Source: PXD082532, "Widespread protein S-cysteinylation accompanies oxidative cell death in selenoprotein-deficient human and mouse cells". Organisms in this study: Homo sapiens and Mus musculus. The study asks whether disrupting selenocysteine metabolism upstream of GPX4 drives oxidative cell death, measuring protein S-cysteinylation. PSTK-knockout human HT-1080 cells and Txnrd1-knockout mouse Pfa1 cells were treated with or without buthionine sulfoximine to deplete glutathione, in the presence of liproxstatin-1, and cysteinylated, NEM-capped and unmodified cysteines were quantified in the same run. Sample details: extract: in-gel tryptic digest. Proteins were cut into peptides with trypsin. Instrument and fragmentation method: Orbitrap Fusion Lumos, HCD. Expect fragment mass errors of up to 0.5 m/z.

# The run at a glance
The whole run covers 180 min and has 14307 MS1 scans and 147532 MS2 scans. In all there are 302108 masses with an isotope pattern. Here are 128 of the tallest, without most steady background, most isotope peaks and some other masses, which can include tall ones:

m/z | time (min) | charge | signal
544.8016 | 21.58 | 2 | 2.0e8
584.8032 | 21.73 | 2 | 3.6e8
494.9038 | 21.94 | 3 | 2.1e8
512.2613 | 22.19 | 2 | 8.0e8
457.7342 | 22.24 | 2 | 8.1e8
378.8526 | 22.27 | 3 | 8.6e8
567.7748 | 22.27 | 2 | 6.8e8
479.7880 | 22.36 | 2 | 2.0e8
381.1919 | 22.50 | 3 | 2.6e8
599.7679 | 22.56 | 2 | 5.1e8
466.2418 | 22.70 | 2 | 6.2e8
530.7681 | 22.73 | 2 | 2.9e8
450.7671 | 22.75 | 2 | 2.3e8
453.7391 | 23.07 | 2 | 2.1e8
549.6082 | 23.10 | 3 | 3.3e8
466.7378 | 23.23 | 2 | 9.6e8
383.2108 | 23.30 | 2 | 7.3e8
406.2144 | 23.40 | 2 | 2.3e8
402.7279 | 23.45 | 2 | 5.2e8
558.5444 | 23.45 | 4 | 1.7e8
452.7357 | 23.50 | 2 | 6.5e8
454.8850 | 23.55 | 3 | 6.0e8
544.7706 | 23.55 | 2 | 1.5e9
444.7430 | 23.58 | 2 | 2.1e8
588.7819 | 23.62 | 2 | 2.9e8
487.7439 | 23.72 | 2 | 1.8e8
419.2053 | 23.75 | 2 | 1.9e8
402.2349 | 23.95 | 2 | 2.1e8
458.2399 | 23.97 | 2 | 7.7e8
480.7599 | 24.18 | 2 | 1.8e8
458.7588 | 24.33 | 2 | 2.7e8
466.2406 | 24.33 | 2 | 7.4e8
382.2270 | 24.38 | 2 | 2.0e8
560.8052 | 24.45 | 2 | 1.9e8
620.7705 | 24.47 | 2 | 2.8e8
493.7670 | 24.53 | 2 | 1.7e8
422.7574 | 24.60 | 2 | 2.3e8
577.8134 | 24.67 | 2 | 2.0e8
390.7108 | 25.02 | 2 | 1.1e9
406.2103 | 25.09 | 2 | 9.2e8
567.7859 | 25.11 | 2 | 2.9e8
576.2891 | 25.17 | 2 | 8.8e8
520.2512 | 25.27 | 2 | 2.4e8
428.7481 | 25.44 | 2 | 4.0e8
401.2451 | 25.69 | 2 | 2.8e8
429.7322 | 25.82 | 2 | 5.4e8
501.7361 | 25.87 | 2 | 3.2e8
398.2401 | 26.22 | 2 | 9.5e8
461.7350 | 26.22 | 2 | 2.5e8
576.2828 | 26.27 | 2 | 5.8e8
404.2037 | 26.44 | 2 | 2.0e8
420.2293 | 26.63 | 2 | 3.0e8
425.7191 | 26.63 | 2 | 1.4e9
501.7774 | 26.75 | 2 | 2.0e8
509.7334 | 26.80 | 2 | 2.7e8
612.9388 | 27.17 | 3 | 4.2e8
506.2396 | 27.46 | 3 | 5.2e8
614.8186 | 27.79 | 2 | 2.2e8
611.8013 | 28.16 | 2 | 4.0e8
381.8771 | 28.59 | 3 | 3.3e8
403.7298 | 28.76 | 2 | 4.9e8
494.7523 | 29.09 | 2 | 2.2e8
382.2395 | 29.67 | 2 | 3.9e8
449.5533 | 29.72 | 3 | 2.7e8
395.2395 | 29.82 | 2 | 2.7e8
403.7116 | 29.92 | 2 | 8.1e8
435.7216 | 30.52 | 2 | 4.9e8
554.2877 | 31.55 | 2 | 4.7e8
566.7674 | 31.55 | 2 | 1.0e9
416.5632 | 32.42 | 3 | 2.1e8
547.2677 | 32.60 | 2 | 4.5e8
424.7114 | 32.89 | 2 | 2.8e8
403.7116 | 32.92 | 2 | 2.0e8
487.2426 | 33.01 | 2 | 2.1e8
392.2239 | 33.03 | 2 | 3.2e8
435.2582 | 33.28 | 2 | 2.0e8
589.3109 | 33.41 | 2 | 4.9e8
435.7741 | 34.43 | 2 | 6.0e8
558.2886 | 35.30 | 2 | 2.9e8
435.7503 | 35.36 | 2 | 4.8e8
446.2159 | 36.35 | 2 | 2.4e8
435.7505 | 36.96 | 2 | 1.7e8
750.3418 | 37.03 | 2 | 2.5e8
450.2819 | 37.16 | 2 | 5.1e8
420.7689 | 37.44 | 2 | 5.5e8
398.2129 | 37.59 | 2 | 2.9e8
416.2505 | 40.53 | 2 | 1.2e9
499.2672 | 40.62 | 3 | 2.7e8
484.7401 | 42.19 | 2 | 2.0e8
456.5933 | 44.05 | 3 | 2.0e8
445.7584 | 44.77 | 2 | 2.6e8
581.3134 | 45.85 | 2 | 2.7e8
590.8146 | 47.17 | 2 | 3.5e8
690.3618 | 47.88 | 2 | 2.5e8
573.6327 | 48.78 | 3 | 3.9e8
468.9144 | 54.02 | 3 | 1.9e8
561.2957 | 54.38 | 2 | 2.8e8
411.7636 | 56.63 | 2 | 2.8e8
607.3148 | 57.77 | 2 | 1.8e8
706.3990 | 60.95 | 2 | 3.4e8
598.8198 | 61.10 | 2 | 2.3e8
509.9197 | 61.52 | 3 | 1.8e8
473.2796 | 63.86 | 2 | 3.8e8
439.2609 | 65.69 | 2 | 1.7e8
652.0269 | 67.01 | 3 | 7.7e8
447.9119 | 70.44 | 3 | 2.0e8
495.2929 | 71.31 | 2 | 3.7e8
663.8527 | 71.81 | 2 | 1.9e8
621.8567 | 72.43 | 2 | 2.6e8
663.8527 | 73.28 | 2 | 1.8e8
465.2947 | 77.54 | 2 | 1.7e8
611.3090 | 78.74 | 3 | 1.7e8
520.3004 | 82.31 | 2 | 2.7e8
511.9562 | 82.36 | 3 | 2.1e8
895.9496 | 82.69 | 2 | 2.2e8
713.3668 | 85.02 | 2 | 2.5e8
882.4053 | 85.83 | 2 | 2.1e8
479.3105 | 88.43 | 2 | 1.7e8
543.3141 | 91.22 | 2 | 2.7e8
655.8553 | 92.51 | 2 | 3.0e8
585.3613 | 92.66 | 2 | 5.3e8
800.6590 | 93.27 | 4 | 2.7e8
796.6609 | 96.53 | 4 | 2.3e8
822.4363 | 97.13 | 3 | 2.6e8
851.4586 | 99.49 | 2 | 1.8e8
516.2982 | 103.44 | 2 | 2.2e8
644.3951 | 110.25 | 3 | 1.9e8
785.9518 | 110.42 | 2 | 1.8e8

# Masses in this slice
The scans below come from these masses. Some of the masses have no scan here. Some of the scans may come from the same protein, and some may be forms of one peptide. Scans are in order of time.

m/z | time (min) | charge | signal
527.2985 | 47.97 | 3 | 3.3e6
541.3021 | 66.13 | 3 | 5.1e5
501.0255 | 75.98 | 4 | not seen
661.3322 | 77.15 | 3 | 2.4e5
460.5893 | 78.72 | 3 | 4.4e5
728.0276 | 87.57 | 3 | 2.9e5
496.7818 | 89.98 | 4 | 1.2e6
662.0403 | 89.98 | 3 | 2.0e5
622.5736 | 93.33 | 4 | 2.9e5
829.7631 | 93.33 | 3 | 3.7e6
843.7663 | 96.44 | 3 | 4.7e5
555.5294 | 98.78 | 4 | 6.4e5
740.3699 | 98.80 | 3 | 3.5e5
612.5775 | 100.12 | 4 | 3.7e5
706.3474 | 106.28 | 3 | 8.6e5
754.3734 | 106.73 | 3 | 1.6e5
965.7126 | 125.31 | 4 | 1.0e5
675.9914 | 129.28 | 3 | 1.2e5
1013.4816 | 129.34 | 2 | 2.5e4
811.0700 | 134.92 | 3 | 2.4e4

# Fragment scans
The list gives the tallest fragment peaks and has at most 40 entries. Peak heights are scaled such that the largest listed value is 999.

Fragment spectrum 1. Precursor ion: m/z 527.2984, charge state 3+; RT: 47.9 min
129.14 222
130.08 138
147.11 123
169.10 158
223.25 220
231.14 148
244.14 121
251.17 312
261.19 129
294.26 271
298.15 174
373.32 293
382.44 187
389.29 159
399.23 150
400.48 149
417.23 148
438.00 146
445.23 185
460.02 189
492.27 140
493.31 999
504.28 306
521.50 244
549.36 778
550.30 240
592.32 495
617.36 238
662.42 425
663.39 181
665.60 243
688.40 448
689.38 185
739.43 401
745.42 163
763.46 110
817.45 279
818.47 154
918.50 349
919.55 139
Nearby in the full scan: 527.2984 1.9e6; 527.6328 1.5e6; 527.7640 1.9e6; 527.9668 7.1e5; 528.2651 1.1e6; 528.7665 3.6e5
What each peak is: 129.14 (y1-H2O), 147.11 (y1), 223.25 (a2), 244.14 (y2-NH3), 251.17 (b2), 261.19 (y2), 294.26 (a3), 373.32 (b8-H2O++), 382.44 (b8++), 389.29 (y3), 438.00 (b9-H2O++ or y13-H2O+++), 460.02 (y8++), 492.27 (b5), 504.28 (y4), 521.50 (parent-H2O+++), 549.36 (b6), 550.30 (b6 M+1), 592.32 (y11-H2O++), 617.36 (y5), 662.42 (b7), 663.39 (b7 M+1), 665.60 (y13++), 688.40 (y6), 689.38 (y6 M+1), 745.42 (b8-H2O), 763.46 (b8), 817.45 (y7), 818.47 (y7 M+1), 918.50 (y8), 919.55 (y8 M+1)
Likeliest peptide: HLAGLGLTEAIDKNK, probability 0.99

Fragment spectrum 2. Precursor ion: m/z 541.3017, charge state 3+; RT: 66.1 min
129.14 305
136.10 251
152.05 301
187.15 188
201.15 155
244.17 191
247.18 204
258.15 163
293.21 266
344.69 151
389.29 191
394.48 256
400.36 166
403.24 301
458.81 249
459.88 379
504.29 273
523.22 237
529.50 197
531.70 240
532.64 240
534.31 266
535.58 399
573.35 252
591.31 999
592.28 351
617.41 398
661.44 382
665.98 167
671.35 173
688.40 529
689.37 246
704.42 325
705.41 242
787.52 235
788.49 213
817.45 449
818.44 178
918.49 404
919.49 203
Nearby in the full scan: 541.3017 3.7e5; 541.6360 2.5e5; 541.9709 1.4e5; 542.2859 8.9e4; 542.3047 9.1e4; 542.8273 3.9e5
What each peak is: 129.14 (y1-H2O), 152.05 (a1), 244.17 (y2-NH3), 293.21 (b2), 344.69 (y6++ or y9+++), 389.29 (y3), 394.48 (b8-H2O++), 400.36 (y7-H2O++), 403.24 (b8++ or b4-H2O), 458.81 (b9-H2O++), 459.88 (y8++), 504.29 (y4), 534.31 (b5), 535.58 (parent-H2O+++), 573.35 (b6-H2O), 591.31 (b6), 592.28 (b6 M+1), 617.41 (y5), 671.35 (y6-NH3), 688.40 (y6), 689.37 (y6 M+1), 704.42 (b7), 817.45 (y7), 818.44 (y7 M+1), 918.49 (y8), 919.49 (y8 M+1)
Likeliest peptide: [Acetyl]-HLAGLGLTEAIDKNK, probability 0.35 / something else, probability 0.65

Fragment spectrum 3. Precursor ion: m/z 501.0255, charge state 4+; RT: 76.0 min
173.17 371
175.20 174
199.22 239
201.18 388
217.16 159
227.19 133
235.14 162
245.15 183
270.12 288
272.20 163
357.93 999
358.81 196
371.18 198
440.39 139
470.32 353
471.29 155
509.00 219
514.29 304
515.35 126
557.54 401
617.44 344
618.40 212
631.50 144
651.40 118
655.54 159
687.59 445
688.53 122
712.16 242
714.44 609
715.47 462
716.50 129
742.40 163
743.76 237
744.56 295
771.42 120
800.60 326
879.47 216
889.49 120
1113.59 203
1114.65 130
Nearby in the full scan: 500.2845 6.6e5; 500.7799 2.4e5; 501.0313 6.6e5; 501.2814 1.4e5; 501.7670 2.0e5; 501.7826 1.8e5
What each peak is: no ion series assigned
Likeliest peptide: none found

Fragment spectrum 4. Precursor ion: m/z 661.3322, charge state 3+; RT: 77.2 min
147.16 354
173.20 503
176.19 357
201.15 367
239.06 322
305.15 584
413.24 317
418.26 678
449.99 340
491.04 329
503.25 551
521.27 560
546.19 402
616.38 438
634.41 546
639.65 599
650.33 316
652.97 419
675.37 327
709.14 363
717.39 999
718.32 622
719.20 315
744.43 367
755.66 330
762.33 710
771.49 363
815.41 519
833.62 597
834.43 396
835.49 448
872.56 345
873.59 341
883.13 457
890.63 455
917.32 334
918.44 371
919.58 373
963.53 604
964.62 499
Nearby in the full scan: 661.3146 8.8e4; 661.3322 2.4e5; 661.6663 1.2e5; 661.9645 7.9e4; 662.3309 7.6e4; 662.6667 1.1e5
What each peak is: no ion series assigned
Likeliest peptide: none found

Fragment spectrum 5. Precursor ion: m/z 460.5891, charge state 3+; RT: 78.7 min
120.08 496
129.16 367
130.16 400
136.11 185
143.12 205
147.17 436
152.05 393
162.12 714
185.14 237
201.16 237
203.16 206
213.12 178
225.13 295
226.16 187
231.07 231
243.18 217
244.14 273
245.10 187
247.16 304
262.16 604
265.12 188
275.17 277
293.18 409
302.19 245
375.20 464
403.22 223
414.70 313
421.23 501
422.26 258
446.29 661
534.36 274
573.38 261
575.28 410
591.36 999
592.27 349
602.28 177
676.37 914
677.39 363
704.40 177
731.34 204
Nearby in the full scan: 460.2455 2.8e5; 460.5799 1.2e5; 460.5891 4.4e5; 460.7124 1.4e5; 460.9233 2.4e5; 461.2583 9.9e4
What each peak is: 129.16 (y1-H2O), 147.17 (y1), 152.05 (a1), 244.14 (y2-H2O), 262.16 (y2), 265.12 (a2), 275.17 (b2-H2O), 293.18 (b2), 375.20 (y3), 403.22 (b8++ or b4-H2O), 421.23 (b4), 446.29 (y4), 534.36 (b5), 573.38 (b6-H2O), 575.28 (y5), 591.36 (b6), 592.27 (b6 M+1), 676.37 (y6), 677.39 (y6 M+1), 704.40 (b7)
Likeliest peptide: [Acetyl]-HLAGLGLTEAIDK, probability 0.75 / something else, probability 0.25

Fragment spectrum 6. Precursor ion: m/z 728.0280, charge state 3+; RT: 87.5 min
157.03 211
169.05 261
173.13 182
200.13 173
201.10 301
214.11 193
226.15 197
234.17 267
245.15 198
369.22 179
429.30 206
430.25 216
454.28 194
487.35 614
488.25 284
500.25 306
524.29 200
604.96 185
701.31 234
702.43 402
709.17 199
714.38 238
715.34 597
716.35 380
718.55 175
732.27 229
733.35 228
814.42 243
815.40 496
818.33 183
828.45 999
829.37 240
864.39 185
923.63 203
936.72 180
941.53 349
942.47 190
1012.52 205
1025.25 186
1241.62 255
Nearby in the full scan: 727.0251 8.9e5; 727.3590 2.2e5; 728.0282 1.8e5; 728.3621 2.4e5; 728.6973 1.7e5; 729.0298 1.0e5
What each peak is: 157.03 (b2), 200.13 (a3), 234.17 (y2), 429.30 (a5), 430.25 (y4), 487.35 (y5), 715.34 (y6), 828.45 (y7), 829.37 (y7 M+1), 941.53 (y8), 942.47 (y8 M+1), 1012.52 (y9), 1241.62 (b13)
Likeliest peptide: GVAQTPGSVEEDALLC[Nethylmaleimide]GPVSK, probability 0.90

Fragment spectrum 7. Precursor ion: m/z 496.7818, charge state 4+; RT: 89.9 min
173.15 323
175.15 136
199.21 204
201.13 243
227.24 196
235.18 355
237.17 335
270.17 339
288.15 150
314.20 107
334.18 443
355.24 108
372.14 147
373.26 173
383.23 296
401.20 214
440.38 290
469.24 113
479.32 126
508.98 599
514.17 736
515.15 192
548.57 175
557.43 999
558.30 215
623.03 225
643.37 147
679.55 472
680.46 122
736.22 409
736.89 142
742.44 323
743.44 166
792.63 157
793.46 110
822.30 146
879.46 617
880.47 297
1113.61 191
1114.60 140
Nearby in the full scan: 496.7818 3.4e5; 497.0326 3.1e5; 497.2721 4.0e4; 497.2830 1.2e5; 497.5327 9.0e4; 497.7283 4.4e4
What each peak is: 173.15 (a2), 175.15 (y1), 201.13 (b2), 270.17 (b3-H2O), 288.15 (b3), 314.20 (b6++), 372.14 (y9+++ or y6++), 373.26 (a4), 383.23 (b4-H2O), 401.20 (b4), 440.38 (y7++), 508.98 (y8++), 514.17 (y4 or b5), 557.43 (y9++), 623.03 (y10++), 643.37 (y5), 679.55 (y11++), 736.22 (y12++ or b13++), 742.44 (y6), 743.44 (y6 M+1), 792.63 (y13++), 879.46 (y7), 880.47 (y7 M+1), 1113.61 (y9), 1114.60 (y9 M+1)
Likeliest peptide: LSSLIILMPHHVEPLER, probability 0.99

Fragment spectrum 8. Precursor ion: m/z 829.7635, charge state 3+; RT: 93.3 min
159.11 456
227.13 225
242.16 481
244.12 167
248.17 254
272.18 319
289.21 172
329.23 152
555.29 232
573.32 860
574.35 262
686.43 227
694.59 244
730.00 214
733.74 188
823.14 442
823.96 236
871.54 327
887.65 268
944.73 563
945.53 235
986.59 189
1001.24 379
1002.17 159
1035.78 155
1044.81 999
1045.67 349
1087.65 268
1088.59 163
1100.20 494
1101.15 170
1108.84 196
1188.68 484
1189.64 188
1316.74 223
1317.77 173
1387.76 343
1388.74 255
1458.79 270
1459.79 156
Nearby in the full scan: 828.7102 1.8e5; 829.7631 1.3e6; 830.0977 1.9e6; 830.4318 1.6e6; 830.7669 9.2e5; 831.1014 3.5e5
What each peak is: 244.12 (a3 or b5++), 248.17 (y2), 272.18 (b3), 329.23 (y3-H2O), 555.29 (y5-H2O), 573.32 (y5), 574.35 (y5 M+1), 686.43 (y6), 694.59 (y13++), 730.00 (y14++), 823.14 (y15++), 871.54 (y8), 887.65 (y16++), 944.73 (y17++), 986.59 (y9), 1001.24 (y18++), 1035.78 (y19-H2O++), 1044.81 (y19++), 1087.65 (y10), 1088.59 (y10 M+1), 1108.84 (y20++), 1188.68 (y11), 1189.64 (y11 M+1), 1316.74 (y12), 1317.77 (y12 M+1), 1387.76 (y13), 1388.74 (y13 M+1), 1458.79 (y14), 1459.79 (y14 M+1)
Likeliest peptide: SALQSINEWAAQTTDGKLPEVTK, probability 0.99

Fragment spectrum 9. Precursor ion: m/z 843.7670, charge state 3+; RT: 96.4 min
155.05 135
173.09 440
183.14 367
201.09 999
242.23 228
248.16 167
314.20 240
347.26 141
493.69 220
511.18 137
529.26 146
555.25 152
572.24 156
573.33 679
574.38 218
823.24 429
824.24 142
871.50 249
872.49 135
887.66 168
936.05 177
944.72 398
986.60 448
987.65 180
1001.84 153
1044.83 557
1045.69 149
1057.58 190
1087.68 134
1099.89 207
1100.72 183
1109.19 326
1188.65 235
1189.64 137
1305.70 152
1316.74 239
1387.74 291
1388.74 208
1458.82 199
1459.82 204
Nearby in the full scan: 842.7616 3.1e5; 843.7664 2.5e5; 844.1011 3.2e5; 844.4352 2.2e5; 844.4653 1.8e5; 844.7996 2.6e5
Against scan 8, the neutral mass is about 42.01 Da heavier. The peaks in common include that scan's y11, y12, y13, y14, y15++, y16++, y17++ and y19++. Shifted by that mass: that scan's b3 to 314.20.
What each peak is: 173.09 (a2), 183.14 (b2-H2O), 201.09 (b2), 248.16 (y2), 314.20 (b3), 347.26 (y3), 493.69 (y9++), 511.18 (b5-H2O), 529.26 (b5), 555.25 (y5-H2O), 573.33 (y5), 574.38 (y5 M+1), 823.24 (y15++), 871.50 (y8), 872.49 (y8 M+1), 887.66 (y16++), 944.72 (y17++), 986.60 (y9), 987.65 (y9 M+1), 1044.83 (y19++), 1087.68 (y10), 1188.65 (y11), 1189.64 (y11 M+1), 1316.74 (y12), 1387.74 (y13), 1388.74 (y13 M+1), 1458.82 (y14), 1459.82 (y14 M+1)
Likeliest peptide: [Acetyl]-SALQSINEWAAQTTDGKLPEVTK, probability 0.85 / something else, probability 0.15

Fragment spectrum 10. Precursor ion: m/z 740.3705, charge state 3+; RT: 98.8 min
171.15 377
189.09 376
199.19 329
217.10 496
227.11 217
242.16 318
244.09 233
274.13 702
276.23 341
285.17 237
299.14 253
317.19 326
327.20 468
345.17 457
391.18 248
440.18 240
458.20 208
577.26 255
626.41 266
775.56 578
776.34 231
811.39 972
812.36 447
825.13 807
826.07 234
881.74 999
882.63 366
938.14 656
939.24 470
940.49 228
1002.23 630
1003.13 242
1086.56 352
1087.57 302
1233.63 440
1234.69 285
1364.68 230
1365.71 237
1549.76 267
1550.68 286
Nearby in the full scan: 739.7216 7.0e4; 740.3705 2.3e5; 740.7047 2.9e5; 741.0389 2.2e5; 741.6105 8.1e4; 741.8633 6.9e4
What each peak is: 189.09 (a2), 217.10 (b2), 274.13 (b3), 276.23 (y2), 317.19 (a4), 345.17 (b4), 391.18 (y3), 440.18 (b5-H2O), 458.20 (b5), 577.26 (y4), 775.56 (y12++), 811.39 (y6), 812.36 (y6 M+1), 825.13 (y13++), 881.74 (y14++), 938.14 (y15++), 1002.23 (y17++), 1086.56 (y8), 1087.57 (y8 M+1), 1233.63 (y9), 1234.69 (y9 M+1), 1364.68 (y10), 1365.71 (y10 M+1), 1549.76 (y12), 1550.68 (y12 M+1)
Likeliest peptide: TDGALLVNAMFFKPHWDEK, probability 0.99

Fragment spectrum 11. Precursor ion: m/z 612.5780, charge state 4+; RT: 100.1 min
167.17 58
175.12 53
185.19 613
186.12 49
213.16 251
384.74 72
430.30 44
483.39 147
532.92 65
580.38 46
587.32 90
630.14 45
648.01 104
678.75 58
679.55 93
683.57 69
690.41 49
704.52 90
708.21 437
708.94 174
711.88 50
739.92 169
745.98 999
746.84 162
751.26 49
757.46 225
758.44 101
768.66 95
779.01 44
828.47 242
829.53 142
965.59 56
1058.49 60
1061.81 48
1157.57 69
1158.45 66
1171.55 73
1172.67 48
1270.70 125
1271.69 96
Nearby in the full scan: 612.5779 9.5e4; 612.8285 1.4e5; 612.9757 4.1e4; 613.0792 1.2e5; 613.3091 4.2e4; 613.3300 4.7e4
What each peak is: no ion series assigned
Likeliest peptide: none found

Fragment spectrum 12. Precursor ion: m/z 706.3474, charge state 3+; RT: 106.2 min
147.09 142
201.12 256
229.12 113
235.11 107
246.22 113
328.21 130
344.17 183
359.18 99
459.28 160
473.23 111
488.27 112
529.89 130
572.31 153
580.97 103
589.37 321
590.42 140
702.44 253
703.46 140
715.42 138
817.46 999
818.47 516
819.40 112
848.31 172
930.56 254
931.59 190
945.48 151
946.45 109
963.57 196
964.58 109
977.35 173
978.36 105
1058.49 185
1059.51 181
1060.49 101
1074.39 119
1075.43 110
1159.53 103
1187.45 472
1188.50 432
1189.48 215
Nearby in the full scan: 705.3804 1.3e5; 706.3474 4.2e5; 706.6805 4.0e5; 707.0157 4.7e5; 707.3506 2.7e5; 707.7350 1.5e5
What each peak is: 147.09 (y1), 229.12 (y2-NH3), 246.22 (y2), 359.18 (y3), 488.27 (y4), 529.89 (b8++), 572.31 (y5-NH3), 589.37 (y5), 590.42 (y5 M+1), 702.44 (y6), 703.46 (y6 M+1), 715.42 (b6), 817.46 (y7), 818.47 (y7 M+1), 930.56 (y8), 931.59 (y8 M+1), 1058.49 (b8), 1187.45 (b9), 1188.50 (b9 M+1)
Likeliest peptide: IPHFGYC[Nethylmaleimide]DEIDLTELVK, probability 0.99

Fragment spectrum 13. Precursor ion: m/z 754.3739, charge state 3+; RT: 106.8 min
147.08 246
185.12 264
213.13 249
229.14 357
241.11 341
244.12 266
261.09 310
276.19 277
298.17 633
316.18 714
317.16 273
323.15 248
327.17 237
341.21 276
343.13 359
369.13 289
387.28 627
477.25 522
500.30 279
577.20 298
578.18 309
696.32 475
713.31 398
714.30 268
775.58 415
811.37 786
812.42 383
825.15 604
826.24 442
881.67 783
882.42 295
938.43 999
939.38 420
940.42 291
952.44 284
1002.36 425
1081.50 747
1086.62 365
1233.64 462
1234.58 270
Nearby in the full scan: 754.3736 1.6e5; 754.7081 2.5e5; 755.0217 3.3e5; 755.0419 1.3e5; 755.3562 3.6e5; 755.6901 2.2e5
Against scan 10, the neutral mass is about 42.01 Da heavier. The peaks in common include scan 10's y6, y8, y9, y12++, y13++, y14++, y15++ and y17++. Moved by the same mass: that scan's b3 to 316.18, b4 to 387.28, b5 to 500.30.
What each peak is: 147.08 (y1), 241.11 (b2-H2O), 276.19 (y2), 316.18 (b3), 369.13 (b4-H2O), 387.28 (b4), 500.30 (b5), 577.20 (y4), 775.58 (y12++), 811.37 (y6), 812.42 (y6 M+1), 825.15 (y13++), 881.67 (y14++), 938.43 (y15++), 1002.36 (y17++), 1086.62 (y8), 1233.64 (y9), 1234.58 (y9 M+1)
Likeliest peptide: [Acetyl]-TDGALLVNAMFFKPHWDEK, probability 0.85 / something else, probability 0.15

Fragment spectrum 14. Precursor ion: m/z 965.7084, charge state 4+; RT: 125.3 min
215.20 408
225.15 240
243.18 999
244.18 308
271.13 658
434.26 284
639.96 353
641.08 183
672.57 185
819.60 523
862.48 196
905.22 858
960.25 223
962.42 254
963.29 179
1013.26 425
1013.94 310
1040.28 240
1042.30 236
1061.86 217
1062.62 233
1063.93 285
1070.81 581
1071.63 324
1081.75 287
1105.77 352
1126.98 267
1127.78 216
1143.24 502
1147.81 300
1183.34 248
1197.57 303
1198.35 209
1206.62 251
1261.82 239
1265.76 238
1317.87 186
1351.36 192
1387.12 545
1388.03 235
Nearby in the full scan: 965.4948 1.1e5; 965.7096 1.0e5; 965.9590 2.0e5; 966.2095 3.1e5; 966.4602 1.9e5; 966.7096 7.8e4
What each peak is: no ion series assigned
Likeliest peptide: no peptide assigned

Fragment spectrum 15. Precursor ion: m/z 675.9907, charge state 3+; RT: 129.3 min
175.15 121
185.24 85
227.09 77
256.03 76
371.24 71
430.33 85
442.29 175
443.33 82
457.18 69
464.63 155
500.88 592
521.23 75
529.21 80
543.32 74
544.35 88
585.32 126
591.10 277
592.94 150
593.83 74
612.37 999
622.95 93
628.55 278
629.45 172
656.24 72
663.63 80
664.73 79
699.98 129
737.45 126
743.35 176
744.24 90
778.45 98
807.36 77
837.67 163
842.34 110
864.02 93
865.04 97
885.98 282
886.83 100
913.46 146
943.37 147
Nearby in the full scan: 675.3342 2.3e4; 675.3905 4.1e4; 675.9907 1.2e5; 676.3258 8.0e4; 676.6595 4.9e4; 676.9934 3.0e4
What each peak is: 175.15 (y1), 457.18 (b3), 500.88 (b7++), 585.32 (b4), 612.37 (b15-H2O+++ or b15-NH3+++), 628.55 (y11++), 656.24 (y5), 743.35 (a5), 913.46 (y8)
Likeliest peptide: IC[Nethylmaleimide]DQWDNLGSLTHSRR, probability 0.90

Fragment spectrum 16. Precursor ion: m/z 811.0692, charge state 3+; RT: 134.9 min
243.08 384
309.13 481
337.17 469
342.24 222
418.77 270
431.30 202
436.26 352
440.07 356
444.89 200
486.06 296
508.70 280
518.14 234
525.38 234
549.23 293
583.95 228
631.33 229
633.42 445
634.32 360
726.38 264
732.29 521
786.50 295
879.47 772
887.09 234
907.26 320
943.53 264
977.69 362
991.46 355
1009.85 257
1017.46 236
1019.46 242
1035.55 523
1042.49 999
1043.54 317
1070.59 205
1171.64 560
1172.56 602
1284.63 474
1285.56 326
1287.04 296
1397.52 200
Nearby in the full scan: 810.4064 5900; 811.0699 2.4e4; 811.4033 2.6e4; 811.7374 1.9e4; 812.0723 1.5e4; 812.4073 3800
What each peak is: 309.13 (a2), 337.17 (b2), 436.26 (b3), 549.23 (b4), 631.33 (b11++), 633.42 (y5), 732.29 (y6), 879.47 (y7), 977.69 (b8), 1017.46 (b9-NH3), 1042.49 (y8), 1043.54 (y8 M+1), 1171.64 (y9), 1284.63 (y10), 1285.56 (y10 M+1), 1397.52 (y11)
Likeliest peptide: [Acetyl]-FFVLNNEAGLLEYFVNEQSR, probability 0.90

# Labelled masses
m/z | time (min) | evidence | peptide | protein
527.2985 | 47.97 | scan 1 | HLAGLGLTEAIDKNK | SERPINH1
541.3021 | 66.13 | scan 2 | [Acetyl]-HLAGLGLTEAIDKNK (only a guess) | SERPINH1, if the peptide is right
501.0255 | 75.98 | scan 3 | unassigned | -
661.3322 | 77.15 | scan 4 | unassigned | -
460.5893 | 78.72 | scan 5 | [Acetyl]-HLAGLGLTEAIDK (uncertain) | SERPINH1, if the peptide is right
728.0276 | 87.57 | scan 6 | GVAQTPGSVEEDALLC[Nethylmaleimide]GPVSK | MGME1
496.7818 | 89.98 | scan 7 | LSSLIILMPHHVEPLER | SERPINH1
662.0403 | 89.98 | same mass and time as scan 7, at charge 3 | LSSLIILMPHHVEPLER | SERPINH1
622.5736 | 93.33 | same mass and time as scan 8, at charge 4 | SALQSINEWAAQTTDGKLPEVTK | SERPINH1
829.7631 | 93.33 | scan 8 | SALQSINEWAAQTTDGKLPEVTK | SERPINH1
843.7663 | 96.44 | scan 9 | [Acetyl]-SALQSINEWAAQTTDGKLPEVTK | SERPINH1
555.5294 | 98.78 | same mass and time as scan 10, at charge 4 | TDGALLVNAMFFKPHWDEK | SERPINH1
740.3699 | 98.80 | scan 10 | TDGALLVNAMFFKPHWDEK | SERPINH1
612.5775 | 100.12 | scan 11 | unassigned | -
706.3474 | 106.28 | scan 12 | IPHFGYC[Nethylmaleimide]DEIDLTELVK | DBT
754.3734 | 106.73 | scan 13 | [Acetyl]-TDGALLVNAMFFKPHWDEK | SERPINH1
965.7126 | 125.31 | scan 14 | unassigned | -
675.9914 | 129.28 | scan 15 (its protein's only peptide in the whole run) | IC[Nethylmaleimide]DQWDNLGSLTHSRR | Actn4 (rests on one peptide)
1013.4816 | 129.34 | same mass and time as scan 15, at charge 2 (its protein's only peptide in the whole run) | IC[Nethylmaleimide]DQWDNLGSLTHSRR | Actn4 (rests on one peptide)
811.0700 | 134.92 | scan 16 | [Acetyl]-FFVLNNEAGLLEYFVNEQSR | OSBPL11

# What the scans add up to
- Scans 1, 7, 8, 9, 10 and 13: 4 peptides of Serpin H1 (SERPINH1, P50454, Homo sapiens). These scans cover residues 168-190, 195-213, 264-280 and 320-334 of its 418 residues. Scans 2 and 5 may belong here too.